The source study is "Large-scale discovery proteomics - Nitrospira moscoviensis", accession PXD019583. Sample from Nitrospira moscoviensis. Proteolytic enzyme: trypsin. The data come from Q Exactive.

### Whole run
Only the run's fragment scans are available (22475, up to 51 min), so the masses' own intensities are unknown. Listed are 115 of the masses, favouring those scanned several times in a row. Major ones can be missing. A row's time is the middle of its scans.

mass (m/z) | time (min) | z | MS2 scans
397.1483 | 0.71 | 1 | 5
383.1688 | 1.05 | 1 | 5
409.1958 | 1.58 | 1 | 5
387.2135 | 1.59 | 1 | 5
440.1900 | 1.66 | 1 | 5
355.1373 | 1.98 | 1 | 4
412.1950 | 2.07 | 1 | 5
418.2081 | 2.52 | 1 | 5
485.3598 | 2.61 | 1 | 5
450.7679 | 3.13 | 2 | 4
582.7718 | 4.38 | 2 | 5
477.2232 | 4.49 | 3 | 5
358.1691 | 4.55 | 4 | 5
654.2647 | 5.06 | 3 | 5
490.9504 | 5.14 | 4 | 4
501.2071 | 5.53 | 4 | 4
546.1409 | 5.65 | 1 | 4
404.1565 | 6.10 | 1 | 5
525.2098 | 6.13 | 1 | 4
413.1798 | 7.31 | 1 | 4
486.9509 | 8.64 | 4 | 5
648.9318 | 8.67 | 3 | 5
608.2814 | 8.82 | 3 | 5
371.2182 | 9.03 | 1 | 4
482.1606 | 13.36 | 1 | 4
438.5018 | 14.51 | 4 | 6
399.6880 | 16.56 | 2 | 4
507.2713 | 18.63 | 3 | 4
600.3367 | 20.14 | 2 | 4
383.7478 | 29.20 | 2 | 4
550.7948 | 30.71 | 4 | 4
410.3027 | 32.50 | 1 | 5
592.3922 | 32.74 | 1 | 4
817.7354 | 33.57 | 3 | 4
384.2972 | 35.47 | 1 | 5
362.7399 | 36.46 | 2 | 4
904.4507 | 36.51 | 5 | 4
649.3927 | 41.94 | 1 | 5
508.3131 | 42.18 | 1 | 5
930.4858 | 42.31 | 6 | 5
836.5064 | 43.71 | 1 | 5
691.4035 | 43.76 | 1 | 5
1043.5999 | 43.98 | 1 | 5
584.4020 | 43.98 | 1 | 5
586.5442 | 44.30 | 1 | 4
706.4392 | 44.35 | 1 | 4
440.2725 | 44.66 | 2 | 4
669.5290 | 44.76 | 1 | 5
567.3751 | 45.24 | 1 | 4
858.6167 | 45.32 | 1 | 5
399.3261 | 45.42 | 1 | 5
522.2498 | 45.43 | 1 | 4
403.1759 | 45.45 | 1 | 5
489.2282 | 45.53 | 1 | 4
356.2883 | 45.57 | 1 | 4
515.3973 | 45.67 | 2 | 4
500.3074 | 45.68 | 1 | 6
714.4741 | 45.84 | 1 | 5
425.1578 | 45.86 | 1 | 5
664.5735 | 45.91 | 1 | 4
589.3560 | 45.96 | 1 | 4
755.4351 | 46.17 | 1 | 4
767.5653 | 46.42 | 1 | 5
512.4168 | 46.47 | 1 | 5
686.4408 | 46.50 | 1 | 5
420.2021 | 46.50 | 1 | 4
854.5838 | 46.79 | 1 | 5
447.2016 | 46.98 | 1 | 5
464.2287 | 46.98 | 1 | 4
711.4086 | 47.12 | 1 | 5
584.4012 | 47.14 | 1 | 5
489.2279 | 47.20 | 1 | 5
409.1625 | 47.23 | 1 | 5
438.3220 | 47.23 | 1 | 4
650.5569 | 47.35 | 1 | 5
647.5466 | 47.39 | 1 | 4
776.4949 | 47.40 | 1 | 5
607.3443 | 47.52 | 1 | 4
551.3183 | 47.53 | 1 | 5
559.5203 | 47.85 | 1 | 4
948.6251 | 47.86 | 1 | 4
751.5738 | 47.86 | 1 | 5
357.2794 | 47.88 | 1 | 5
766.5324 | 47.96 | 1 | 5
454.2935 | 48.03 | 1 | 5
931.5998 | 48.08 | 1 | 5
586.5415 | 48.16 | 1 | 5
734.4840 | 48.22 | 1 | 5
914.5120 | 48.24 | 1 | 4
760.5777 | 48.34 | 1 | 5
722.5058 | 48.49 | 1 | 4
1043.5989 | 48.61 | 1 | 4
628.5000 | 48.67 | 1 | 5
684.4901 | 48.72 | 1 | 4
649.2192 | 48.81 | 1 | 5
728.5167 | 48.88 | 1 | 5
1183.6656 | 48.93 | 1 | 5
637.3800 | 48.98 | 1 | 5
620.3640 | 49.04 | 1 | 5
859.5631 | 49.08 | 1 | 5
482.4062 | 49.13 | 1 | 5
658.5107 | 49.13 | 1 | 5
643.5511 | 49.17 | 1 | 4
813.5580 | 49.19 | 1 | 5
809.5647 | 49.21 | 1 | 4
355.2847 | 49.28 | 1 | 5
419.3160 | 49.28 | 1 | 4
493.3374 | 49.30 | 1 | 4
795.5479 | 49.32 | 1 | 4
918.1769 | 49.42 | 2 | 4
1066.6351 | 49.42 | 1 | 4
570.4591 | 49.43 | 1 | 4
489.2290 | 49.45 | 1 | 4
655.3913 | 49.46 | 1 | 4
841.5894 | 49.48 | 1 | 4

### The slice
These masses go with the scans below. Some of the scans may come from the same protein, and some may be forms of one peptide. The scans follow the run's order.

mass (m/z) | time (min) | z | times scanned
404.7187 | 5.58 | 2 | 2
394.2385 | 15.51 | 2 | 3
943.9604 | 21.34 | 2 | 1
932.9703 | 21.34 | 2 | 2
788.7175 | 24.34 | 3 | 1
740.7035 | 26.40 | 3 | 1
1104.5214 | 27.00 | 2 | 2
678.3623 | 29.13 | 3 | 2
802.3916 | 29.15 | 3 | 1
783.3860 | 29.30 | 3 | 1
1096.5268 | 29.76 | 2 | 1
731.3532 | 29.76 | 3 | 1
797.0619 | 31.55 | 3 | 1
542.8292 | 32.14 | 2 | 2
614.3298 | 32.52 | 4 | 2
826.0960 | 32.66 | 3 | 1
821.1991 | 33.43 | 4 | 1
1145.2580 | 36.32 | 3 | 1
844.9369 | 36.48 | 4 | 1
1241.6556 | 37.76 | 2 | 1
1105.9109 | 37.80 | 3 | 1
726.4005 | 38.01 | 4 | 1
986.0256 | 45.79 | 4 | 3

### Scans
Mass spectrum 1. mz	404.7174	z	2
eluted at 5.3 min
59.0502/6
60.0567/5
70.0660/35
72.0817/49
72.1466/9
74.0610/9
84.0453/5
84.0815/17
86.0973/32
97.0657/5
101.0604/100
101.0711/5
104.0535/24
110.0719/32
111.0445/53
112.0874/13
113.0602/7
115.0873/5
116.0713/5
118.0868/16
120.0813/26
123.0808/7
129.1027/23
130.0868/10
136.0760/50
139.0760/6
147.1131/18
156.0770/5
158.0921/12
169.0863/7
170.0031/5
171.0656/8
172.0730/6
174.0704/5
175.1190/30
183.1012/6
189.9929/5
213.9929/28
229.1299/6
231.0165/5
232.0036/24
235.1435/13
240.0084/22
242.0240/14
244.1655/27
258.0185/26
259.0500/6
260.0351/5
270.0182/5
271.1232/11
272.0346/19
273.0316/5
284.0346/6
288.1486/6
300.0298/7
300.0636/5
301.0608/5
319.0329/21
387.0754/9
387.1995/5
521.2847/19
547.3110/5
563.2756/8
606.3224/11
Interpreted peaks: 104.0535 = M immonium; 112.0874 = R-NH3 immonium; 120.0813 = F immonium; 158.0921 = y1-NH3; 175.1190 = y1; 229.1299 = y2-NH3; 271.1232 = b2-NH3; 288.1486 = b2; 521.2847 = y5; 563.2756 = b5
Plausible peptides: {"MRGAFAR": "strong, 85%"}
From: Putative Vitamin B12 transporter BtuB (NITMOv2_1830, A0A0K2GBC1)

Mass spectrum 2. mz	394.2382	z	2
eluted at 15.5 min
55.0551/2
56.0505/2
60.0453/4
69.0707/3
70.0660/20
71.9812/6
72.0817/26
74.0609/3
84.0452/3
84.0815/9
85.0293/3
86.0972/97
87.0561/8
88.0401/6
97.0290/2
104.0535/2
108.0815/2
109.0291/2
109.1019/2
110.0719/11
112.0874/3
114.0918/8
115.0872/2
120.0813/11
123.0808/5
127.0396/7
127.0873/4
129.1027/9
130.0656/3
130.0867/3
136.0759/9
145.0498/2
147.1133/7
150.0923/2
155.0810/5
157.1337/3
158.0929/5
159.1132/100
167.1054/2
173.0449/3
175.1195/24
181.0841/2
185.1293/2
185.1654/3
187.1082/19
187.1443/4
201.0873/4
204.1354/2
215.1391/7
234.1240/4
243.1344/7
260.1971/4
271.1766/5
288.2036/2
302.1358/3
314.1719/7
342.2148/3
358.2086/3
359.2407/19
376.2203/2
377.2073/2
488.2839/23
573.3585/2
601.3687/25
Interpreted peaks: 60.0453 = a1; 72.0817 = V immonium; 84.0452 = E-H2O immonium; 86.0972 = L/I immonium; 112.0874 = R-NH3 immonium; 157.1337 = int(AL-CO); 158.0929 = y1-NH3; 159.1132 = a2; 175.1195 = y1; 185.1293 = int(AL); 187.1082 = b2; 201.0873 = int(EA); 215.1391 = int(IE-CO); 243.1344 = int(IE); 271.1766 = y2-NH3; 288.2036 = y2; 314.1719 = int(IEA); 342.2148 = y3-NH3; 359.2407 = y3; 488.2839 = y4; 601.3687 = y5
Plausible peptides: {"SVIEALR": "very strong, 99%"}
From: Putative Vitamin B12 transporter BtuB (NITMOv2_1830, A0A0K2GBC1)

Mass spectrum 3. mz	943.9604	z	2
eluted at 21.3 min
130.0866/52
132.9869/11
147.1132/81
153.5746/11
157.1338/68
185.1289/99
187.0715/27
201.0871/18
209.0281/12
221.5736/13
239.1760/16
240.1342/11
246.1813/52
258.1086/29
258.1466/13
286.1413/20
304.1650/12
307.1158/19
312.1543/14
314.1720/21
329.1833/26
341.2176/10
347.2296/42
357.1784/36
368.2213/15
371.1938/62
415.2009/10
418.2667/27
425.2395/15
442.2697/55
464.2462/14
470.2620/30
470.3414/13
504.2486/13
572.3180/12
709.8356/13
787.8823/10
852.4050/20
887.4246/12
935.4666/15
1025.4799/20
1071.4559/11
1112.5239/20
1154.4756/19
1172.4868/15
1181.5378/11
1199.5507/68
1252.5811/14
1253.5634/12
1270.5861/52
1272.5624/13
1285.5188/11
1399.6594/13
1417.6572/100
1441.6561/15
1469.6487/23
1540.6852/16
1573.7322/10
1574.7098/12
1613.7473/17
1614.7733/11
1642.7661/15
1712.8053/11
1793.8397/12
Interpreted peaks: 130.0866 = y1-NH3; 147.1132 = y1; 157.1338 = a2; 185.1289 = b2; 187.0715 = int(EG); 201.0871 = int(AE); 246.1813 = y2; 258.1086 = int(AEG); 286.1413 = int(EGV); 304.1650 = int(GVF); 314.1720 = b3; 347.2296 = y3; 357.1784 = int(AEGV); 371.1938 = b4; 418.2667 = y4; 442.2697 = a5; 470.2620 = b5; 504.2486 = y11-H2O(2+); 887.4246 = y19(2+); 1025.4799 = y11; 1112.5239 = y12; 1181.5378 = y13-H2O; 1199.5507 = y13; 1252.5811 = y14-H2O; 1253.5634 = y14-NH3; 1270.5861 = y14; 1399.6594 = y15-H2O; 1417.6572 = y15; 1441.6561 = a16; 1469.6487 = b16; 1540.6852 = b17; 1573.7322 = y17
Plausible peptides: {"LAEGVFASSSGGPGTEATVK + a sodium ion in place of a proton (+21.982 Da) (site open)": "strong, 90%"}
From: Putative Vitamin B12 transporter BtuB (NITMOv2_1830, A0A0K2GBC1)

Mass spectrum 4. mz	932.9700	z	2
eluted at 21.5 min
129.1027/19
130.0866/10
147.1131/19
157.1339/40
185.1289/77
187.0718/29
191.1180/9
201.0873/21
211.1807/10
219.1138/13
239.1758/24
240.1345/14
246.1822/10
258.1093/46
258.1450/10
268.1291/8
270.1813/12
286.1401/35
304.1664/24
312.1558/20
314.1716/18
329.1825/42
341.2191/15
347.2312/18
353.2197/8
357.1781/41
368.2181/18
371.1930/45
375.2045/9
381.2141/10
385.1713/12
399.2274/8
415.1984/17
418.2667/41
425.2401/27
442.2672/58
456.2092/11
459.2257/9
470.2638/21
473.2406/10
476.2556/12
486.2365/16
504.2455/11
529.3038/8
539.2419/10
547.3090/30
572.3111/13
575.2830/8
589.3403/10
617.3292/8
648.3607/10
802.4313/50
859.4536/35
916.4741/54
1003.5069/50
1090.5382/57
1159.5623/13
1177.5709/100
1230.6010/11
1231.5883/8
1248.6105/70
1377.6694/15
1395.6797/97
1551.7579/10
Relative to scan 3, this peptide measures about 21.98 Da lighter. Shared peaks include that scan's b2, b3, b4, b5, y1, y2, y3 and y4. Moved by the same mass: that scan's y11 to 1003.5069, y12 to 1090.5382, y13 to 1177.5709, y14 to 1248.6105, y15 to 1395.6797.
Interpreted peaks: 129.1027 = y1-H2O; 130.0866 = y1-NH3; 147.1131 = y1; 157.1339 = a2; 185.1289 = b2; 187.0718 = int(EG); 191.1180 = int(FA-CO); 201.0873 = int(AE); 219.1138 = int(FA); 246.1822 = y2; 258.1093 = int(AEG); 268.1291 = int(EGV-H2O); 286.1401 = int(EGV); 304.1664 = int(GVF); 314.1716 = b3; 347.2312 = y3; 357.1781 = int(AEGV); 371.1930 = b4; 375.2045 = int(GVFA); 385.1713 = int(PGTE); 418.2667 = y4; 442.2672 = a5; 456.2092 = int(PGTEA); 470.2638 = b5; 529.3038 = y5-H2O; 547.3090 = y5; 617.3292 = b6; 648.3607 = y6; 802.4313 = y8; 859.4536 = y9; 916.4741 = y10; 1003.5069 = y11; 1090.5382 = y12; 1159.5623 = y13-H2O; 1177.5709 = y13; 1230.6010 = y14-H2O; 1231.5883 = y14-NH3; 1248.6105 = y14; 1377.6694 = y15-H2O; 1395.6797 = y15; 1551.7579 = y17
Plausible peptides: {"LAEGVFASSSGGPGTEATVK": "very strong, 99%"}
From: Putative Vitamin B12 transporter BtuB (NITMOv2_1830, A0A0K2GBC1)

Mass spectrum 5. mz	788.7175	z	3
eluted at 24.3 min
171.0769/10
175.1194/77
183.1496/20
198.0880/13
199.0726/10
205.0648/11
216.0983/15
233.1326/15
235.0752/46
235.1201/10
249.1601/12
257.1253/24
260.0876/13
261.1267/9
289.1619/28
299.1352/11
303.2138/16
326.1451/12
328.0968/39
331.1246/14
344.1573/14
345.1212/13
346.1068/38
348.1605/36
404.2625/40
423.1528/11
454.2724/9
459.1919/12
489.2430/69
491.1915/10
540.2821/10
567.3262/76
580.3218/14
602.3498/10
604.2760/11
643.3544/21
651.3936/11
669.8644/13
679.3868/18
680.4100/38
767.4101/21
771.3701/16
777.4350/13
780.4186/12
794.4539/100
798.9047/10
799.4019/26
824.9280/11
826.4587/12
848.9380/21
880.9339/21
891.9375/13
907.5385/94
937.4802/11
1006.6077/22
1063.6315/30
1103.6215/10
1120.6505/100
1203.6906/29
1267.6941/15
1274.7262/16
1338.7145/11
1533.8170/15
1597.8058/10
Interpreted peaks: 175.1194 = y1; 198.0880 = int(QS-H2O); 205.0648 = int(M[+15.9949]G); 216.0983 = int(QS); 233.1326 = int(M[+15.9949]L-CO); 235.0752 = int(SM[+15.9949]); 257.1253 = b3; 260.0876 = int(GSD); 261.1267 = int(M[+15.9949]L); 303.2138 = y2; 326.1451 = b4-H2O; 331.1246 = int(GSDA); 344.1573 = b4; 348.1605 = int(SM[+15.9949]L); 404.2625 = y3; 423.1528 = int(YGSD); 454.2724 = y7(2+); 491.1915 = b5; 540.2821 = b6-CH4SO; 567.3262 = y4; 604.2760 = b6; 669.8644 = y12(2+); 680.4100 = y5; 767.4101 = y15-CH4SO(2+); 794.4539 = y6; 799.4019 = y15(2+); 848.9380 = y16-CH4SO(2+); 880.9339 = y16(2+); 907.5385 = y7; 937.4802 = y17(2+); 1006.6077 = y8; 1063.6315 = y9; 1103.6215 = y10-NH3; 1120.6505 = y10; 1203.6906 = y11-CH4SO; 1267.6941 = y11; 1274.7262 = y12-CH4SO; 1338.7145 = y12; 1597.8058 = y15
Plausible peptides: {"GAQSM[+15.9949]LYGSDAM[+15.9949]GGVINIYTKR": "very strong, 99%"}
From: Putative Vitamin B12 transporter BtuB (NITMOv2_1830, A0A0K2GBC1)

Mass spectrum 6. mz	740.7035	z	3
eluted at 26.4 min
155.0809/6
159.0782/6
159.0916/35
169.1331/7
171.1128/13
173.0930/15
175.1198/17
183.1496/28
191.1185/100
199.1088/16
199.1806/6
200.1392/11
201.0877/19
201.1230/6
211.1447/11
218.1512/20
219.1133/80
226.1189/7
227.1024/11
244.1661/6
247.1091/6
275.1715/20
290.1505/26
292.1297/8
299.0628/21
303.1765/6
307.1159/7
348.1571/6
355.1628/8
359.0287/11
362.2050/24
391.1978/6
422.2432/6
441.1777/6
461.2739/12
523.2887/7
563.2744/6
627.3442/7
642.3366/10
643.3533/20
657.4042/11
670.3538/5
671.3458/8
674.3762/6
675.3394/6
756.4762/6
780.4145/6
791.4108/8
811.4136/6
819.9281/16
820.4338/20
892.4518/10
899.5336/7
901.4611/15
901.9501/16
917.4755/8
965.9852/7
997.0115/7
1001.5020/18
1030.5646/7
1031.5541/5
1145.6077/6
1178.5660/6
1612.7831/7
Interpreted peaks: 159.0782 = int(SA); 173.0930 = y4-NH3(2+); 191.1185 = a2; 200.1392 = y2-H2O; 201.0877 = int(AE); 201.1230 = y2-NH3; 218.1512 = y2; 219.1133 = b2; 275.1715 = y3; 290.1505 = b3; 292.1297 = int(GSF); 348.1571 = int(FAE); 362.2050 = y4; 461.2739 = y5; 674.3762 = y13(2+); 791.4108 = y15(2+); 811.4136 = y16-NH3(2+); 819.9281 = y16(2+); 820.4338 = y16(2+)+i; 892.4518 = y17-H2O(2+); 901.4611 = y17(2+); 965.9852 = y18(2+); 1001.5020 = y19(2+)
Plausible peptides: {"AFAEYGSFTTLRESAQVSGAK": "very strong, 99%"}
From: Putative Vitamin B12 transporter BtuB (NITMOv2_1830, A0A0K2GBC1)

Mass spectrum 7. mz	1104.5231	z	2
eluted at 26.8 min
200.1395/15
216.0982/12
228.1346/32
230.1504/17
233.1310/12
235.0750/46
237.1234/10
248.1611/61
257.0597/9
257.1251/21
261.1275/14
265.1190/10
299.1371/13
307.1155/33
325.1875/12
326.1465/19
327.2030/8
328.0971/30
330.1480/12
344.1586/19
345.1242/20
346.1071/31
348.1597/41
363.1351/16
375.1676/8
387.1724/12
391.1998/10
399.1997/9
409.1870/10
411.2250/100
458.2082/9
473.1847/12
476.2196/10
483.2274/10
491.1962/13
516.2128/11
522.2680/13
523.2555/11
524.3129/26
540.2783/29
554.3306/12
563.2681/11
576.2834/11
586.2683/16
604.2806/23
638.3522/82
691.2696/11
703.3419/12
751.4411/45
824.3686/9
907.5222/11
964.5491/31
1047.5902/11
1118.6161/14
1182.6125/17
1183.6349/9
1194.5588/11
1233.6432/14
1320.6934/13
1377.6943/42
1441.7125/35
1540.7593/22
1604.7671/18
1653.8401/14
Compared with scan 5, the neutral mass is about 156.10 Da lighter. The peaks in common include that scan's b3, b4, b5 and b6. Moved by the same mass: scan 5's y3 to 248.1611 (y2 here), y4 to 411.2250 (y3 here), y5 to 524.3129 (y4 here), y6 to 638.3522 (y5 here), y7 to 751.4411 (y6 here).
Interpreted peaks: 200.1395 = int(IN-CO); 216.0982 = int(QS); 228.1346 = int(IN); 230.1504 = y2-H2O; 233.1310 = int(M[+15.9949]L-CO); 235.0750 = int(SM[+15.9949]); 237.1234 = int(YT-CO); 248.1611 = y2; 257.1251 = b3; 261.1275 = int(M[+15.9949]L); 265.1190 = int(YT); 326.1465 = b4-H2O; 327.2030 = int(VIN); 330.1480 = int(SM[+15.9949]L-H2O); 344.1586 = b4; 345.1242 = int(QSM[+15.9949]-H2O); 348.1597 = int(SM[+15.9949]L); 363.1351 = int(QSM[+15.9949]); 391.1998 = int(NIY); 411.2250 = y3; 473.1847 = b5-H2O; 476.2196 = int(QSM[+15.9949]L); 491.1962 = b5; 524.3129 = y4; 540.2783 = b6-CH4SO; 576.2834 = a6; 586.2683 = b6-H2O; 604.2806 = b6; 638.3522 = y5; 703.3419 = b7-CH4SO; 751.4411 = y6; 824.3686 = b8; 907.5222 = y8; 964.5491 = y9; 1047.5902 = y10-CH4SO; 1118.6161 = y11-CH4SO; 1182.6125 = y11; 1233.6432 = y12-CH4SO; 1441.7125 = y14; 1540.7593 = y15-CH4SO; 1604.7671 = y15
Plausible peptides: {"GAQSM[+15.9949]LYGSDAM[+15.9949]GGVINIYTK": "very strong, 99%"}
From: Putative Vitamin B12 transporter BtuB (NITMOv2_1830, A0A0K2GBC1)

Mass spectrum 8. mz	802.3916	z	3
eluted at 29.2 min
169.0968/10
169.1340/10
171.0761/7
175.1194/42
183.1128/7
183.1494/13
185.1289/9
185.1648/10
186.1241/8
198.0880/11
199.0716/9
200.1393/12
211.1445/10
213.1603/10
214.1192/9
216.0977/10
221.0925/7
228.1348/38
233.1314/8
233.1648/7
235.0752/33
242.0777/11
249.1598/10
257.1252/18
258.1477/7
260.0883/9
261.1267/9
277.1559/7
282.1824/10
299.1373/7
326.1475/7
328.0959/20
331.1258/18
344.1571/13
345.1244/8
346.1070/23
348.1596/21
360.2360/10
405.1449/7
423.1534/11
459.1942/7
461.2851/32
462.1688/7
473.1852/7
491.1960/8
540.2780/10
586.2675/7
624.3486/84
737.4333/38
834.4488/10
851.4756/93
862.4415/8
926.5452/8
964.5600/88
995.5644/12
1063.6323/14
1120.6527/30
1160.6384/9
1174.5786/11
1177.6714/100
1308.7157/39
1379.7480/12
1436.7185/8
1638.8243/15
Relative to scan 5, the neutral mass is about 41.02 Da heavier. Recurring here: scan 5's b3, b4, b5 and y1. Shifted by that mass: scan 5's y11 to 1308.7157, y12 to 1379.7480, y15 to 1638.8243.
Interpreted peaks: 175.1194 = y1; 185.1648 = int(VI-CO); 198.0880 = int(QS-H2O); 200.1393 = int(IN-CO); 213.1603 = int(VI); 214.1192 = int(GGV); 216.0977 = int(QS); 221.0925 = int(YG); 228.1348 = int(IN); 233.1314 = int(M[+15.9949]L-CO); 235.0752 = int(SM[+15.9949]); 242.0777 = int(GSD-H2O); 249.1598 = int(LY-CO); 257.1252 = b3; 260.0883 = int(GSD); 261.1267 = int(M[+15.9949]L); 277.1559 = int(LY); 326.1475 = b4-H2O; 331.1258 = int(GSDA); 344.1571 = b4; 348.1596 = int(SM[+15.9949]L); 360.2360 = y2; 405.1449 = int(SDAM); 423.1534 = int(YGSD); 461.2851 = y3; 473.1852 = b5-H2O; 491.1960 = b5; 540.2780 = b6-CH4SO; 586.2675 = b6-H2O; 624.3486 = y4; 737.4333 = y5; 834.4488 = y6-NH3; 851.4756 = y6; 964.5600 = y7; 1063.6323 = y8; 1120.6527 = y9; 1160.6384 = y10-NH3; 1174.5786 = y21(2+); 1177.6714 = y10; 1308.7157 = y11; 1379.7480 = y12; 1638.8243 = y15
Plausible peptides: {"GAQSM[+15.9949]LYGSDAMGGVINIYTK[+57.0215]R": "strong, 90%"}
From: Putative Vitamin B12 transporter BtuB (NITMOv2_1830, A0A0K2GBC1)

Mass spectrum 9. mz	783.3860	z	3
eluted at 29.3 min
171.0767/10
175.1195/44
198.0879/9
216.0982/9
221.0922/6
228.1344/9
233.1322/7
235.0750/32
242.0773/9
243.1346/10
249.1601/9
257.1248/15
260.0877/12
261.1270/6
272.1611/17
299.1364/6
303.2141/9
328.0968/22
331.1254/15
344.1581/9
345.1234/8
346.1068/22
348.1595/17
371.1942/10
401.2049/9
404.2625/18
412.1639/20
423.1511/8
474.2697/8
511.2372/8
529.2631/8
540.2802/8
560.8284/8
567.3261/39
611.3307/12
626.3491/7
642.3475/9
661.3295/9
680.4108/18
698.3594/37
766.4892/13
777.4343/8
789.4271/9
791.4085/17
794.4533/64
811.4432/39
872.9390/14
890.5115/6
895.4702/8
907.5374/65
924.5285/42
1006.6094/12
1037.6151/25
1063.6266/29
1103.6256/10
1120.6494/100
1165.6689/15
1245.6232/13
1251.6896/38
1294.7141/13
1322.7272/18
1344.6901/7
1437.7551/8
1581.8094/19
Against scan 5, this peptide measures about 15.99 Da lighter. The peaks in common include that scan's y3, y4, y5, y6, y7, y8, y9 and y10. Moved by the same mass, divided by the ion's charge: that scan's y11 to 1251.6896, y12 to 1322.7272, y15 to 1581.8094, y15(2+) to 791.4085, y16(2+) to 872.9390.
Interpreted peaks: 175.1195 = y1; 198.0879 = int(QS-H2O); 216.0982 = int(QS); 221.0922 = int(YG); 228.1344 = int(IN); 233.1322 = int(M[+15.9949]L-CO); 235.0750 = int(SM[+15.9949]); 242.0773 = int(GSD-H2O); 257.1248 = b3; 260.0877 = int(GSD); 261.1270 = int(M[+15.9949]L); 303.2141 = y2; 331.1254 = int(GSDA); 344.1581 = b4; 348.1595 = int(SM[+15.9949]L); 404.2625 = y3; 423.1511 = int(YGSD); 540.2802 = b6-CH4SO; 560.8284 = y10(2+); 567.3261 = y4; 626.3491 = y11(2+); 680.4108 = y5; 777.4343 = y6-NH3; 791.4085 = y15(2+); 794.4533 = y6; 872.9390 = y16(2+); 890.5115 = y7-NH3; 907.5374 = y7; 1006.6094 = y8; 1063.6266 = y9; 1103.6256 = y10-NH3; 1120.6494 = y10; 1251.6896 = y11; 1322.7272 = y12; 1437.7551 = y13; 1581.8094 = y15
Plausible peptides: {"GAQSM[+15.9949]LYGSDAMGGVINIYTKR": "very strong, 99%"}
From: Putative Vitamin B12 transporter BtuB (NITMOv2_1830, A0A0K2GBC1)

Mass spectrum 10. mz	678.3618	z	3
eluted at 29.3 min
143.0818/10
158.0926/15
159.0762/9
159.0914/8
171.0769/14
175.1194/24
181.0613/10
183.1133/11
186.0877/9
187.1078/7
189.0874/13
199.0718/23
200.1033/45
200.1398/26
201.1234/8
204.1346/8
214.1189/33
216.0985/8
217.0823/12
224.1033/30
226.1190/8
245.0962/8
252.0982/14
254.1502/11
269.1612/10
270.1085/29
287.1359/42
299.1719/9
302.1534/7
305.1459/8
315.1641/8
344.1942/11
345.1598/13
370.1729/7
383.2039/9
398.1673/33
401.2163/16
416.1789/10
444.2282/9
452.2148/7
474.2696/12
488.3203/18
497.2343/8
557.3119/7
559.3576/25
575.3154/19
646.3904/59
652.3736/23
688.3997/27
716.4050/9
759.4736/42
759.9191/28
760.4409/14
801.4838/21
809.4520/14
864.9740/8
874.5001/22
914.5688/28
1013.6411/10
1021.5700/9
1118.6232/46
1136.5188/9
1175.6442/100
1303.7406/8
Interpreted peaks: 158.0926 = y1-NH3; 159.0762 = int(SA); 175.1194 = y1; 183.1133 = int(LS-H2O); 187.1078 = int(VS); 189.0874 = a2; 199.0718 = b2-H2O; 200.1033 = int(AQ); 200.1398 = int(AK); 201.1234 = int(LS); 216.0985 = int(SGA); 217.0823 = b2; 270.1085 = b3-H2O; 287.1359 = int(SAQ); 299.1719 = int(AQV); 302.1534 = int(GPF); 344.1942 = int(SGAK); 398.1673 = b4-H2O; 416.1789 = b4; 488.3203 = y4; 497.2343 = b5-H2O; 559.3576 = y5; 646.3904 = y6; 652.3736 = y12(2+); 716.4050 = y14(2+); 759.4736 = y7; 759.9191 = y15(2+); 809.4520 = y16(2+); 864.9740 = y17-NH3(2+); 874.5001 = y8; 1021.5700 = y9; 1118.6232 = y10; 1175.6442 = y11; 1303.7406 = y12
Plausible peptides: {"ESAQVSGAKGPFDLSASLLR": "very strong, 99%"}
From: Putative Vitamin B12 transporter BtuB (NITMOv2_1830, A0A0K2GBC1)

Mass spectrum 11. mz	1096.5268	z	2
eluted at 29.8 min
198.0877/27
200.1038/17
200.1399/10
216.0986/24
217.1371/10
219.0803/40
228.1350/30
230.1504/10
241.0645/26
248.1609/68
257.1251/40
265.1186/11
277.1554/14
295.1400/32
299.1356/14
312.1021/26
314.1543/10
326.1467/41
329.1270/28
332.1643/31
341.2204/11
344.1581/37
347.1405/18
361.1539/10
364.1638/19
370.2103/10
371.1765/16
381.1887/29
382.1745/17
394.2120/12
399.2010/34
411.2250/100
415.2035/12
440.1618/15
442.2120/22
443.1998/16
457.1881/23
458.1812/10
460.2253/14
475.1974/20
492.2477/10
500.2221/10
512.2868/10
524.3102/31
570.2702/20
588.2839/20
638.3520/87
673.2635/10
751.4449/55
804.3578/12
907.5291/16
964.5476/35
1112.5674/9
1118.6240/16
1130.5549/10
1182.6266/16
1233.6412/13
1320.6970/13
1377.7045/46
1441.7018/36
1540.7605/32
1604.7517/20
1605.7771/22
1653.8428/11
Relative to scan 7, the neutral mass is about 15.99 Da lighter. Recurring here: that scan's y4, y5, y6, y8, y9, y11, y14 and y15. Shifted by that mass: that scan's b5 to 475.1974, b6 to 588.2839.
Interpreted peaks: 198.0877 = int(QS-H2O); 200.1038 = int(AQ); 200.1399 = int(IN-CO); 216.0986 = int(QS); 219.0803 = int(SM); 228.1350 = int(IN); 230.1504 = y2-H2O; 248.1609 = y2; 257.1251 = b3; 265.1186 = int(YT); 277.1554 = int(LY); 314.1543 = int(SML-H2O); 326.1467 = b4-H2O; 329.1270 = int(QSM-H2O); 332.1643 = int(SML); 341.2204 = int(INI); 344.1581 = b4; 347.1405 = int(QSM); 361.1539 = int(M[+15.9949]GGV); 411.2250 = y3; 457.1881 = b5-H2O; 460.2253 = int(QSML); 475.1974 = b5; 492.2477 = int(NIYT); 524.3102 = y4; 570.2702 = b6-H2O; 588.2839 = b6; 638.3520 = y5; 751.4449 = y6; 907.5291 = y8; 964.5476 = y9; 1118.6240 = y11-CH4SO; 1182.6266 = y11; 1377.7045 = y14-CH4SO; 1441.7018 = y14; 1540.7605 = y15-CH4SO; 1604.7517 = y15; 1653.8428 = y16-CH4SO
Plausible peptides: {"GAQSMLYGSDAM[+15.9949]GGVINIYTK": "very strong, 99%"}
From: Putative Vitamin B12 transporter BtuB (NITMOv2_1830, A0A0K2GBC1)

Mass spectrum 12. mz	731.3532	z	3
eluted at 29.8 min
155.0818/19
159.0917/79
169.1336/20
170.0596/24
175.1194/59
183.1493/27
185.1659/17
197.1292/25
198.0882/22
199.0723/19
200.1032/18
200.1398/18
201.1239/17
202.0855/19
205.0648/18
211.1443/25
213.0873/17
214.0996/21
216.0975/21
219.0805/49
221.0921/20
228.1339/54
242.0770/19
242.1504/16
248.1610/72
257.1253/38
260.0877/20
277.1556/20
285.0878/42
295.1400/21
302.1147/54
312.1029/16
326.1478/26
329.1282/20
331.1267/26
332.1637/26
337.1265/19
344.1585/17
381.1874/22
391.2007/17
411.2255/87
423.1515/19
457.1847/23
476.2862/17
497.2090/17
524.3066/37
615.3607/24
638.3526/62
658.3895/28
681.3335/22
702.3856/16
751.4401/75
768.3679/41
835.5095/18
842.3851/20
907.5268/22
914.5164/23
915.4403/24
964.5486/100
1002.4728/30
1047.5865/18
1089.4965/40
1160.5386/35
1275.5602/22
Same neutral mass as scan 11, in a different charge state and at about the same time. Shared peaks include that scan's b4, y2, y3, y4, y5, y6, y8 and y9.
Interpreted peaks: 242.0770 = int(GSD-H2O); 248.1610 = y2; 257.1253 = b3; 260.0877 = int(GSD); 326.1478 = b4-H2O; 331.1267 = int(GSDA); 332.1637 = int(SML); 344.1585 = b4; 391.2007 = int(NIY); 411.2255 = y3; 423.1515 = int(YGSD); 457.1847 = b5-H2O; 524.3066 = y4; 638.3526 = y5; 751.4401 = y6; 907.5268 = y8; 964.5486 = y9; 1047.5865 = y10-CH4SO
Plausible peptides: {"GAQSMLYGSDAM[+15.9949]GGVINIYTK": "strong, 85%"}
From: Putative Vitamin B12 transporter BtuB (NITMOv2_1830, A0A0K2GBC1)

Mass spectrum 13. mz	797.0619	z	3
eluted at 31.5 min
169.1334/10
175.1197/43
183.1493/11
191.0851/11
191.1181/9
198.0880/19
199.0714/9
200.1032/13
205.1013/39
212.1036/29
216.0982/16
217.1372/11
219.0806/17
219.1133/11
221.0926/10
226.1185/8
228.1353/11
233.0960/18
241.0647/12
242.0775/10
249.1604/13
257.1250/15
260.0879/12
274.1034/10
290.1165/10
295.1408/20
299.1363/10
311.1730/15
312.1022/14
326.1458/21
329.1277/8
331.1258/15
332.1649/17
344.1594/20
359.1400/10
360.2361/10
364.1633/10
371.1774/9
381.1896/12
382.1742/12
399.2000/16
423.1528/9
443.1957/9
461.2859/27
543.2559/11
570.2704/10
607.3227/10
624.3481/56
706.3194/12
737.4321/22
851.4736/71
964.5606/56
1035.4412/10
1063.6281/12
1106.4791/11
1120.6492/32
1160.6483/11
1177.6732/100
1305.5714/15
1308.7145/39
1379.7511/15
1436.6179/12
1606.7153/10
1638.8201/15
Against scan 8, the neutral mass is about 15.99 Da lighter. Shared peaks include that scan's y6, y7, y8, y9, y10, y11, y12 and y15.
Interpreted peaks: 175.1197 = y1; 191.0851 = int(SM-CO); 198.0880 = int(QS-H2O); 200.1032 = int(AQ); 216.0982 = int(QS); 219.0806 = int(SM); 221.0926 = int(YG); 228.1353 = int(IN); 242.0775 = int(GSD-H2O); 257.1250 = b3; 260.0879 = int(GSD); 274.1034 = int(SDA); 326.1458 = b4-H2O; 331.1258 = int(GSDA); 332.1649 = int(SML); 344.1594 = b4; 360.2361 = y2; 423.1528 = int(YGSD); 461.2859 = y3; 570.2704 = b6-H2O; 607.3227 = y4-NH3; 624.3481 = y4; 737.4321 = y5; 851.4736 = y6; 964.5606 = y7; 1063.6281 = y8; 1120.6492 = y9; 1160.6483 = y10-NH3; 1177.6732 = y10; 1308.7145 = y11; 1379.7511 = y12; 1638.8201 = y15
Plausible peptides: {"GAQSMLYGSDAMGGVINIYTK[+57.0215]R": "strong, 90%"}
From: Putative Vitamin B12 transporter BtuB (NITMOv2_1830, A0A0K2GBC1)

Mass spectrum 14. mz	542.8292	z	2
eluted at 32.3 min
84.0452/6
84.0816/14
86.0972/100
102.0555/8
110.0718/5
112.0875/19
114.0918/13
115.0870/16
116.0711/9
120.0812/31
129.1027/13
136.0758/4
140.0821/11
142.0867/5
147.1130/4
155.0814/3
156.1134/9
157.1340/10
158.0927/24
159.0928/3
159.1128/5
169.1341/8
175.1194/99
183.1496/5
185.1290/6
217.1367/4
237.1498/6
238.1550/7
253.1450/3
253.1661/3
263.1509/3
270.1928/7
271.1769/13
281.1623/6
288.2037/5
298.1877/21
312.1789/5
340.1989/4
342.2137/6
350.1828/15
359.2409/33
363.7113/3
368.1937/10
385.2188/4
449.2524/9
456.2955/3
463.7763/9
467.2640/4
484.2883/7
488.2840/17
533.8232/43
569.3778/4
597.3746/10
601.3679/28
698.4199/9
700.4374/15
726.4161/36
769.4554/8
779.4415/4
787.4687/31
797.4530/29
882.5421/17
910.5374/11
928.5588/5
Relative to scan 2, this peptide measures about 297.18 Da heavier. The peaks in common include that scan's y1, y2, y3, y4 and y5. Moved by the same mass: that scan's b2 to 484.2883 (b4 here).
Interpreted peaks: 84.0452 = E-H2O immonium; 86.0972 = L/I immonium; 102.0555 = E immonium; 112.0875 = R-NH3 immonium; 114.0918 = a1; 142.0867 = b1; 157.1340 = int(AL-CO); 158.0927 = y1-NH3; 175.1194 = y1; 185.1290 = int(AL); 270.1928 = a2; 271.1769 = y2-NH3; 281.1623 = b2-NH3; 288.2037 = y2; 298.1877 = b2; 342.2137 = y3-NH3; 359.2409 = y3; 363.7113 = b6(2+); 368.1937 = b3-NH3; 385.2188 = b3; 456.2955 = a4; 463.7763 = y8-NH3(2+); 467.2640 = b4-NH3; 484.2883 = b4; 488.2840 = y4; 533.8232 = prec-H2O(2+); 569.3778 = a5; 597.3746 = b5; 601.3679 = y5; 698.4199 = a6; 700.4374 = y6; 726.4161 = b6; 769.4554 = y7-H2O; 779.4415 = b7-H2O; 787.4687 = y7; 797.4530 = b7; 882.5421 = a8; 910.5374 = b8
Plausible peptides: {"[+27.9949]-IRSVIEALR": "strong, 90%"}
From: Putative Vitamin B12 transporter BtuB (NITMOv2_1830, A0A0K2GBC1)

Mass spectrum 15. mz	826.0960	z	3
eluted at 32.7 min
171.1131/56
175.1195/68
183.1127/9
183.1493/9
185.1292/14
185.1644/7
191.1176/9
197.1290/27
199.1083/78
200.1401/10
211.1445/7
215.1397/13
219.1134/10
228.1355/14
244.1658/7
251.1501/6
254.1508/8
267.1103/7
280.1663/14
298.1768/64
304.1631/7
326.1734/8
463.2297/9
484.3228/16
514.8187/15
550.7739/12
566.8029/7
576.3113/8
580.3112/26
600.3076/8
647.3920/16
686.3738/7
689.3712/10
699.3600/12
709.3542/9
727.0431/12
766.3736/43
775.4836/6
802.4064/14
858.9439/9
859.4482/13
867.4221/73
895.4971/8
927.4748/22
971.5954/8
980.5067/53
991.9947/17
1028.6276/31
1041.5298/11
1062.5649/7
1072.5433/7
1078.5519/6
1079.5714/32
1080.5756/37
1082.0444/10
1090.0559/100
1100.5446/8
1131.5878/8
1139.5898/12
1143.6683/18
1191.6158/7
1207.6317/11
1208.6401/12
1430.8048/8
Interpreted peaks: nothing assigned
Plausible peptides: not identified

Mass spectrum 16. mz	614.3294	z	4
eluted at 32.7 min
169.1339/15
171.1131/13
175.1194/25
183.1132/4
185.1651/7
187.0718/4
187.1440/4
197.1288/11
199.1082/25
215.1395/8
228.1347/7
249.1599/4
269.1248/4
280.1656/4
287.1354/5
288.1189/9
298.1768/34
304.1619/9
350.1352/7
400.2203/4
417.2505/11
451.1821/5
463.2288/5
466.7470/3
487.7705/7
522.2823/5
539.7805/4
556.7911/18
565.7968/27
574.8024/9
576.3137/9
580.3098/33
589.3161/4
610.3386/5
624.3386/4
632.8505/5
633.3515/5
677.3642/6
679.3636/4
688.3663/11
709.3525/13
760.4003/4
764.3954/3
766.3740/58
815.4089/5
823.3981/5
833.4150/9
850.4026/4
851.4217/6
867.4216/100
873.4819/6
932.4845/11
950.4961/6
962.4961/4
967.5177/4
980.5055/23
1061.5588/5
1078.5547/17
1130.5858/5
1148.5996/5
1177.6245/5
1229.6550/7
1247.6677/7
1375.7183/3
Interpreted peaks: 169.1339 = int(PV-CO); 171.1131 = a2; 175.1194 = y1; 187.0718 = int(GE); 187.1440 = int(LT-CO); 197.1288 = int(PV); 199.1082 = b2; 215.1395 = int(LT); 228.1347 = int(VQ); 280.1656 = b3-H2O; 287.1354 = y2-NH3; 288.1189 = int(TGE); 298.1768 = b3; 304.1619 = y2; 350.1352 = int(GEY); 400.2203 = y3-NH3; 417.2505 = y3; 451.1821 = int(TGEY); 463.2288 = int(PVEH); 487.7705 = b9(2+); 522.2823 = b10-H2O(2+); 565.7968 = b11-H2O(2+); 574.8024 = b11(2+); 576.3137 = int(PVEHL); 580.3098 = y4; 624.3386 = b12(2+); 677.3642 = int(PVEHLT); 679.3636 = b13-H2O(2+); 688.3663 = b13(2+); 709.3525 = y5; 760.4003 = b7; 766.3740 = y6; 850.4026 = y7-NH3; 867.4216 = y7; 873.4819 = b8; 962.4961 = y8-H2O; 980.5055 = y8; 1061.5588 = b10; 1130.5858 = b11-H2O; 1148.5996 = b11; 1229.6550 = b12-H2O; 1247.6677 = b12; 1375.7183 = b13
Plausible peptides: {"TPVPVEHLTSSVQVITGEYIER": "very strong, 99%"}
From: Putative Vitamin B12 transporter BtuB (NITMOv2_1830, A0A0K2GBC1)

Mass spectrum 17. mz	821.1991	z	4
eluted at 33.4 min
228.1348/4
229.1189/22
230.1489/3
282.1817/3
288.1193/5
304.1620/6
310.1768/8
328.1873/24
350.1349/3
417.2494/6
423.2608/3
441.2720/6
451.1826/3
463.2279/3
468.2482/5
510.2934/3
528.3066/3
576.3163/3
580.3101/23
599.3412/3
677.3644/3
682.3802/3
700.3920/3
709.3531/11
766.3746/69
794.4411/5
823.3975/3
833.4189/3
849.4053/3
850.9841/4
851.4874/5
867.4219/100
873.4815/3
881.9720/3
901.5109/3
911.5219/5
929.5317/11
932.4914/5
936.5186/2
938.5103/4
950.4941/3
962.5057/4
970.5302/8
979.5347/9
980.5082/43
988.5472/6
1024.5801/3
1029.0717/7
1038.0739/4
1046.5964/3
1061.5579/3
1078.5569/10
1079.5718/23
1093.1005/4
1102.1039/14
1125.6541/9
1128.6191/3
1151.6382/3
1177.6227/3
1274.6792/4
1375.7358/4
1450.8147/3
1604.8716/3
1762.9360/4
Relative to scan 16, this peptide measures about 827.48 Da heavier. Shared peaks include that scan's y2, y3, y4, y5, y6, y7 and y8. Shifted by that mass, divided by the ion's charge: that scan's b3 to 1125.6541 (b11 here), b9(2+) to 901.5109 (b17(2+) here), b11(2+) to 988.5472 (b19(2+) here), b12(2+) to 1038.0739 (b20(2+) here), b13(2+) to 1102.1039 (b21(2+) here).
Interpreted peaks: 228.1348 = int(VQ); 229.1189 = b2; 230.1489 = int(TK); 288.1193 = int(TGE); 304.1620 = y2; 310.1768 = b3-H2O; 328.1873 = b3; 350.1349 = int(GEY); 417.2494 = y3; 423.2608 = b4-H2O; 441.2720 = b4; 451.1826 = int(TGEY); 463.2279 = int(PVEH); 510.2934 = b5-H2O; 528.3066 = b5; 576.3163 = int(PVEHL); 580.3101 = y4; 599.3412 = b6; 677.3644 = int(PVEHLT); 682.3802 = b7-H2O; 700.3920 = b7; 709.3531 = y5; 766.3746 = y6; 794.4411 = b15(2+); 849.4053 = y7-H2O; 850.9841 = b16(2+); 851.4874 = b16(2+)+i; 867.4219 = y7; 901.5109 = b17(2+); 911.5219 = b9-H2O; 929.5317 = b9; 936.5186 = b18-NH3(2+); 979.5347 = b19-H2O(2+); 980.5082 = y8; 988.5472 = b19(2+); 1029.0717 = b20-H2O(2+); 1038.0739 = b20(2+); 1061.5579 = y9-H2O; 1079.5718 = y9; 1093.1005 = b21-H2O(2+); 1102.1039 = b21(2+); 1125.6541 = b11; 1151.6382 = b22(2+); 1375.7358 = y12-H2O; 1450.8147 = b14
Plausible peptides: {"EVVISATKTPVPVEHLTSSVQVITGEYIER": "very strong, 99%"}
From: Putative Vitamin B12 transporter BtuB (NITMOv2_1830, A0A0K2GBC1)

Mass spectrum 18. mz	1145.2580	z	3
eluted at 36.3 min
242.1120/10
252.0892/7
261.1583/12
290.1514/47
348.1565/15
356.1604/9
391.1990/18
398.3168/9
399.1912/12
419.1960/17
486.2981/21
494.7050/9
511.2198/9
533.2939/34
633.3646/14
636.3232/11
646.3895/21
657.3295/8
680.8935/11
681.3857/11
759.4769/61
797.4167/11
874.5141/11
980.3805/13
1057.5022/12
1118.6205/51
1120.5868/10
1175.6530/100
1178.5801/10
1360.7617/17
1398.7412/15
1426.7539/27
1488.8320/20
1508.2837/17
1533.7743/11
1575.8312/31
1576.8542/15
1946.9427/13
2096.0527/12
Interpreted peaks: 290.1514 = b3; 348.1565 = int(FAE); 391.1990 = a4; 419.1960 = b4; 511.2198 = int(FAEY); 646.3895 = y6; 680.8935 = y12(2+); 759.4769 = y7; 874.5141 = y8; 1118.6205 = y10; 1175.6530 = y11; 1360.7617 = y12; 1426.7539 = y27(2+); 1488.8320 = y14; 1508.2837 = y28(2+); 1575.8312 = y15
Plausible peptides: {"AFAEYGSFTTLRESAQVSGAK[+57.0215]GPFDLSASLLR": "weak, 40%"}
From: Putative Vitamin B12 transporter BtuB (NITMOv2_1830, A0A0K2GBC1), if the peptide is right

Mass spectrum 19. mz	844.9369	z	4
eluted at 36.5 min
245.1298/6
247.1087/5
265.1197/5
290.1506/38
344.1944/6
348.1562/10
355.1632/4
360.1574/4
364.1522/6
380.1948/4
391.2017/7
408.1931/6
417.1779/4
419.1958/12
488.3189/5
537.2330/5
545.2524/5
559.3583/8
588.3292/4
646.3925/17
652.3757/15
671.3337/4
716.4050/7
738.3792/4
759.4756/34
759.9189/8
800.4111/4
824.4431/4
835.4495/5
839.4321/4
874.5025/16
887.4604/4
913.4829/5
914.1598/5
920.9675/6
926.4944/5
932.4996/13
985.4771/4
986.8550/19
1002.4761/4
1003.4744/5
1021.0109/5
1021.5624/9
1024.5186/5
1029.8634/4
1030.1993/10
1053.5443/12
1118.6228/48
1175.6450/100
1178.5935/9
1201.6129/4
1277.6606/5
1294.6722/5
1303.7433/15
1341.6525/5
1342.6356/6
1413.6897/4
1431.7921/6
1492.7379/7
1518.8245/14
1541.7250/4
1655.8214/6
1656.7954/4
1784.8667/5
Compared with scan 6, the neutral mass is about 1156.63 Da heavier. Shared peaks include that scan's b3. Moved by the same mass: that scan's y3 to 1431.7921 (y14 here), y4 to 1518.8245 (y15 here).
Interpreted peaks: 245.1298 = int(PF); 290.1506 = b3; 344.1944 = int(SGAK); 348.1562 = int(FAE); 360.1574 = int(PFD); 364.1522 = int(AEY); 391.2017 = a4; 417.1779 = int(GPFD); 419.1958 = b4; 488.3189 = y4; 559.3583 = y5; 588.3292 = y11(2+); 646.3925 = y6; 652.3757 = y12(2+); 716.4050 = y14(2+); 759.4756 = y7; 759.9189 = y15(2+); 835.4495 = y24(3+); 874.5025 = y8; 913.4829 = y26(3+); 932.4996 = y27(3+); 986.8550 = y28(3+); 1021.5624 = y9; 1029.8634 = y29(3+); 1030.1993 = y29(3+)+i; 1053.5443 = y30(3+); 1118.6228 = y10; 1175.6450 = y11; 1178.5935 = b23(2+); 1303.7433 = y12; 1431.7921 = y14; 1518.8245 = y15
Plausible peptides: {"AFAEYGSFTTLRESAQVSGAKGPFDLSASLLR": "very strong, 99%"}
From: Putative Vitamin B12 transporter BtuB (NITMOv2_1830, A0A0K2GBC1)

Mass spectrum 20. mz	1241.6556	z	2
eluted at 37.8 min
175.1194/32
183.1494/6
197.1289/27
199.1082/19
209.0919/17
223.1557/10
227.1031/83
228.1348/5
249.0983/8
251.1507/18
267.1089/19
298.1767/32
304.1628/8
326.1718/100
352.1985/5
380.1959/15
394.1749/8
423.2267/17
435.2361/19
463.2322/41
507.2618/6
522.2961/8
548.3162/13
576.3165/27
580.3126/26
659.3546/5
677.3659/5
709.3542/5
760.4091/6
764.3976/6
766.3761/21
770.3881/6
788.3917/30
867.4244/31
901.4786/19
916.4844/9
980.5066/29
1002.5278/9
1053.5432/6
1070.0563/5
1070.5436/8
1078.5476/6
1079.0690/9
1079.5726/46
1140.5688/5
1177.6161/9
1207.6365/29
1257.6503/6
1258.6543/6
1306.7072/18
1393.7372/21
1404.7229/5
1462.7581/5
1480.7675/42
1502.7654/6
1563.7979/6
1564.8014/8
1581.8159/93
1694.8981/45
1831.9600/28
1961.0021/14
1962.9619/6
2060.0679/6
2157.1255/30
Relative to scan 16, the neutral mass is about 28.01 Da heavier. The peaks in common include that scan's y1, y2, y4, y5, y6, y7 and y8. Moved by the same mass: scan 16's b7 to 788.3917, b8 to 901.4786.
Interpreted peaks: 175.1194 = y1; 197.1289 = int(PV); 199.1082 = a2; 209.0919 = b2-H2O; 223.1557 = int(HL-CO); 227.1031 = b2; 228.1348 = int(VQ); 249.0983 = int(EH-H2O); 251.1507 = int(HL); 267.1089 = int(EH); 298.1767 = a3; 304.1628 = y2; 326.1718 = b3; 352.1985 = int(HLT); 380.1959 = int(EHL); 423.2267 = b4; 463.2322 = int(PVEH); 522.2961 = b5; 576.3165 = int(PVEHL); 580.3126 = y4; 659.3546 = int(PVPVEH); 677.3659 = int(PVEHLT); 709.3542 = y5; 766.3761 = y6; 770.3881 = b7-H2O; 788.3917 = b7; 867.4244 = y7; 901.4786 = b8; 916.4844 = y16(2+); 980.5066 = y8; 1002.5278 = b9; 1070.0563 = y19-H2O(2+); 1070.5436 = y19-NH3(2+); 1079.0690 = y19(2+); 1079.5726 = y9; 1207.6365 = y10; 1257.6503 = b12-H2O; 1258.6543 = b12-H2O+i; 1306.7072 = y11; 1393.7372 = y12; 1462.7581 = y13-H2O; 1480.7675 = y13; 1563.7979 = y14-H2O; 1564.8014 = y14-NH3; 1581.8159 = y14; 1694.8981 = y15; 1831.9600 = y16; 1961.0021 = y17; 2060.0679 = y18; 2157.1255 = y19
Plausible peptides: {"[+27.9949]-TPVPVEHLTSSVQVITGEYIER": "strong, 90%"}
From: Putative Vitamin B12 transporter BtuB (NITMOv2_1830, A0A0K2GBC1)

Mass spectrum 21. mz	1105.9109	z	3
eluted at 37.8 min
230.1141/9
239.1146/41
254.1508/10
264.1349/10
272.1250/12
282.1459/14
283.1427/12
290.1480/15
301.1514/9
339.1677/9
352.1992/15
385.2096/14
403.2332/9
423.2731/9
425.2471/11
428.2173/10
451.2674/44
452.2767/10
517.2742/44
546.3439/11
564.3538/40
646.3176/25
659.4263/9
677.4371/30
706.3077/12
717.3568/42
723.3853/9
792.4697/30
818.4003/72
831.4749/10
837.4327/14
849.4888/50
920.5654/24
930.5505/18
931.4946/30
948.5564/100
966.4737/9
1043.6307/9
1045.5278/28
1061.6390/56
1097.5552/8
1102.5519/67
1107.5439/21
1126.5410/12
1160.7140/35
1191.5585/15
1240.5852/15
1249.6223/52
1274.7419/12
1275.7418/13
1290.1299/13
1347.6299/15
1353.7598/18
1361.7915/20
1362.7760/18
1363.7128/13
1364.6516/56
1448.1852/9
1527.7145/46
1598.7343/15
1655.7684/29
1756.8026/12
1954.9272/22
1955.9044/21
Interpreted peaks: 230.1141 = int(TGA); 239.1146 = b2; 272.1250 = int(DGV); 283.1427 = int(VNS-H2O); 290.1480 = y2; 301.1514 = int(VNS); 352.1992 = b3; 385.2096 = int(IDGV); 403.2332 = y3; 423.2731 = a4; 425.2471 = b8(2+); 428.2173 = int(AENI); 451.2674 = b4; 517.2742 = y4; 546.3439 = b5-H2O; 564.3538 = b5; 646.3176 = y5; 659.4263 = b6-H2O; 677.4371 = b6; 717.3568 = y6; 792.4697 = b7; 818.4003 = y7; 831.4749 = b8-H2O; 849.4888 = b8; 920.5654 = a9; 930.5505 = b9-H2O; 931.4946 = y8; 948.5564 = b9; 1043.6307 = b10-H2O; 1045.5278 = y9; 1061.6390 = b10; 1102.5519 = y10; 1160.7140 = b11; 1249.6223 = y11; 1274.7419 = b12; 1275.7418 = b12+i; 1347.6299 = y12-NH3; 1361.7915 = b13; 1364.6516 = y12; 1527.7145 = y13; 1598.7343 = y14; 1655.7684 = y15; 1756.8026 = y16; 1954.9272 = y18
Plausible peptides: {"HTLVLIDGVIVNSPTTGAYDFGNLTAENIDR": "strong, 90%"}
From: Putative Vitamin B12 transporter BtuB (NITMOv2_1830, A0A0K2GBC1)

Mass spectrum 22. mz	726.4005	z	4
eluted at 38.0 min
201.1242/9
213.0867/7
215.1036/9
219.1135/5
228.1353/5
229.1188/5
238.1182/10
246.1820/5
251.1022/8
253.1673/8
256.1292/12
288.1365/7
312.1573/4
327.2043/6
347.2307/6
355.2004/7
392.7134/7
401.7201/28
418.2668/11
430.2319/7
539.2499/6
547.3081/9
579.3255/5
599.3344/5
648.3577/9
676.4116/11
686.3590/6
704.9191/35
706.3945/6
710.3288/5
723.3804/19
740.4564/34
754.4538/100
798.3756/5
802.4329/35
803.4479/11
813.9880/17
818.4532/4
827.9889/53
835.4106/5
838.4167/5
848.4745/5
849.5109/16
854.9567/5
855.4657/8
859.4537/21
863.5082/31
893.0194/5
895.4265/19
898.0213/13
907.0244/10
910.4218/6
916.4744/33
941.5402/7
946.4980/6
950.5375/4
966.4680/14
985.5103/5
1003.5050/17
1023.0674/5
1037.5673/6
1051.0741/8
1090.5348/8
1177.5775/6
Relative to scan 4, this peptide measures about 1037.65 Da heavier. Recurring here: scan 4's y5, y6, y8, y9, y10, y11, y12 and y13.
Interpreted peaks: 201.1242 = y4-NH3(2+); 219.1135 = int(FA); 238.1182 = int(PGT-H2O); 246.1820 = y2; 253.1673 = b2-NH3; 256.1292 = int(PGT); 347.2307 = y3; 392.7134 = y8-H2O(2+); 401.7201 = y8(2+); 418.2668 = y4; 430.2319 = y9(2+); 547.3081 = y5; 648.3577 = y6; 676.4116 = b12(2+); 704.9191 = b13(2+); 754.4538 = b14(2+); 802.4329 = y8; 827.9889 = b15(2+); 859.4537 = y9; 863.5082 = b16(2+); 898.0213 = b17-H2O(2+); 907.0244 = b17(2+); 916.4744 = y10; 941.5402 = b18-H2O(2+); 950.5375 = b18(2+); 1003.5050 = y11; 1051.0741 = b21(2+); 1090.5348 = y12; 1177.5775 = y13
Plausible peptides: {"IRSVIEALRLAEGVFASSSGGPGTEATVK": "very strong, 99%"}
From: Putative Vitamin B12 transporter BtuB (NITMOv2_1830, A0A0K2GBC1)

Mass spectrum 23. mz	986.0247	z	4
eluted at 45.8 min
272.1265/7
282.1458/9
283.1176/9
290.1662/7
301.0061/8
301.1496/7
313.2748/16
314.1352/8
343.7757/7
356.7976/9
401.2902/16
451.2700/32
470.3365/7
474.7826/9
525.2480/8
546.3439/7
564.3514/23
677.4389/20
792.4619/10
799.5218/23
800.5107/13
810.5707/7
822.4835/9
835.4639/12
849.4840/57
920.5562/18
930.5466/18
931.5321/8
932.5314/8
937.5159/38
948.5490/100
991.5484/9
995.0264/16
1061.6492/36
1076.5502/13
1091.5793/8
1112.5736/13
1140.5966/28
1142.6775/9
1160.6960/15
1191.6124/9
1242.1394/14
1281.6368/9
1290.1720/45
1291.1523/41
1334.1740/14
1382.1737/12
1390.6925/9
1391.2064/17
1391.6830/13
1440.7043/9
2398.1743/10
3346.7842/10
Interpreted peaks: 272.1265 = int(DGV); 401.2902 = y3; 451.2700 = b4; 474.7826 = b9(2+); 546.3439 = b5-H2O; 564.3514 = b5; 677.4389 = b6; 792.4619 = b7; 799.5218 = y6; 835.4639 = y14(2+); 849.4840 = b8; 920.5562 = a9; 930.5466 = b9-H2O; 937.5159 = y16(2+); 948.5490 = b9; 995.0264 = y17(2+); 1061.6492 = b10; 1076.5502 = y18(2+); 1140.5966 = y20(2+); 1142.6775 = b11-H2O; 1160.6960 = b11; 1281.6368 = y23-NH3(2+); 1290.1720 = y23(2+); 1382.1737 = y25-H2O(2+); 1391.2064 = y25(2+); 1391.6830 = b27-H2O(2+); 1440.7043 = y26(2+)
Plausible peptides: {"HTLVLIDGVIVN[+0.9840]SPTTGAYDFGNLTAENIDRIEILR": "very weak, 30%"}
From: Putative Vitamin B12 transporter BtuB (NITMOv2_1830, A0A0K2GBC1), if the peptide is right

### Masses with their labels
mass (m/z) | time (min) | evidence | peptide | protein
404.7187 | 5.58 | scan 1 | MRGAFAR | Putative Vitamin B12 transporter BtuB (A0A0K2GBC1)
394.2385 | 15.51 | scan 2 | SVIEALR | Putative Vitamin B12 transporter BtuB (A0A0K2GBC1)
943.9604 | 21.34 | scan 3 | LAEGVFASSSGGPGTEATVK and a sodium ion in place of a proton (+21.982 Da), position not fixed by the fragments | Putative Vitamin B12 transporter BtuB (A0A0K2GBC1)
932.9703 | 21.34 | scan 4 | LAEGVFASSSGGPGTEATVK | Putative Vitamin B12 transporter BtuB (A0A0K2GBC1)
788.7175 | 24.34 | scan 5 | GAQSM[+15.9949]LYGSDAM[+15.9949]GGVINIYTKR | Putative Vitamin B12 transporter BtuB (A0A0K2GBC1)
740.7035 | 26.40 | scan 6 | AFAEYGSFTTLRESAQVSGAK | Putative Vitamin B12 transporter BtuB (A0A0K2GBC1)
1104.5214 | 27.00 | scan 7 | GAQSM[+15.9949]LYGSDAM[+15.9949]GGVINIYTK | Putative Vitamin B12 transporter BtuB (A0A0K2GBC1)
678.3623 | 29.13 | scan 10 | ESAQVSGAKGPFDLSASLLR | Putative Vitamin B12 transporter BtuB (A0A0K2GBC1)
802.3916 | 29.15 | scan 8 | GAQSM[+15.9949]LYGSDAMGGVINIYTK[+57.0215]R | Putative Vitamin B12 transporter BtuB (A0A0K2GBC1)
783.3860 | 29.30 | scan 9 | GAQSM[+15.9949]LYGSDAMGGVINIYTKR | Putative Vitamin B12 transporter BtuB (A0A0K2GBC1)
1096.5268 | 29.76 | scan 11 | GAQSMLYGSDAM[+15.9949]GGVINIYTK | Putative Vitamin B12 transporter BtuB (A0A0K2GBC1)
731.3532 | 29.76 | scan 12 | GAQSMLYGSDAM[+15.9949]GGVINIYTK | Putative Vitamin B12 transporter BtuB (A0A0K2GBC1)
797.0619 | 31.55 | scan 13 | GAQSMLYGSDAMGGVINIYTK[+57.0215]R | Putative Vitamin B12 transporter BtuB (A0A0K2GBC1)
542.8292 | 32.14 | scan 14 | [+27.9949]-IRSVIEALR | Putative Vitamin B12 transporter BtuB (A0A0K2GBC1)
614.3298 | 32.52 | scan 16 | TPVPVEHLTSSVQVITGEYIER | Putative Vitamin B12 transporter BtuB (A0A0K2GBC1)
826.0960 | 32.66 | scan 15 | not assigned | -
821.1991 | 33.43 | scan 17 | EVVISATKTPVPVEHLTSSVQVITGEYIER | Putative Vitamin B12 transporter BtuB (A0A0K2GBC1)
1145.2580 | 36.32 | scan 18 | AFAEYGSFTTLRESAQVSGAK[+57.0215]GPFDLSASLLR (only a guess) | Putative Vitamin B12 transporter BtuB (A0A0K2GBC1), if the peptide is right
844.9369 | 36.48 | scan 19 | AFAEYGSFTTLRESAQVSGAKGPFDLSASLLR | Putative Vitamin B12 transporter BtuB (A0A0K2GBC1)
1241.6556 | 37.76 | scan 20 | [+27.9949]-TPVPVEHLTSSVQVITGEYIER | Putative Vitamin B12 transporter BtuB (A0A0K2GBC1)
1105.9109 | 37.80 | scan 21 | HTLVLIDGVIVNSPTTGAYDFGNLTAENIDR | Putative Vitamin B12 transporter BtuB (A0A0K2GBC1)
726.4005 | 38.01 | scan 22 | IRSVIEALRLAEGVFASSSGGPGTEATVK | Putative Vitamin B12 transporter BtuB (A0A0K2GBC1)
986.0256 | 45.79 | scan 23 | HTLVLIDGVIVN[+0.9840]SPTTGAYDFGNLTAENIDRIEILR (only a guess) | Putative Vitamin B12 transporter BtuB (A0A0K2GBC1), if the peptide is right

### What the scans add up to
- Scans 1, 2, 3, 4, 5, 6, 7, 8, 9, 10, 11, 12, 13, 14, 16, 17, 19, 20, 21 and 22: 13 peptides of Putative Vitamin B12 transporter BtuB (NITMOv2_1830, A0A0K2GBC1). These scans cover residues 43-72, 75-141, 147-168 and 177-208 of its 674 residues. Scans 18 and 23 may belong here too.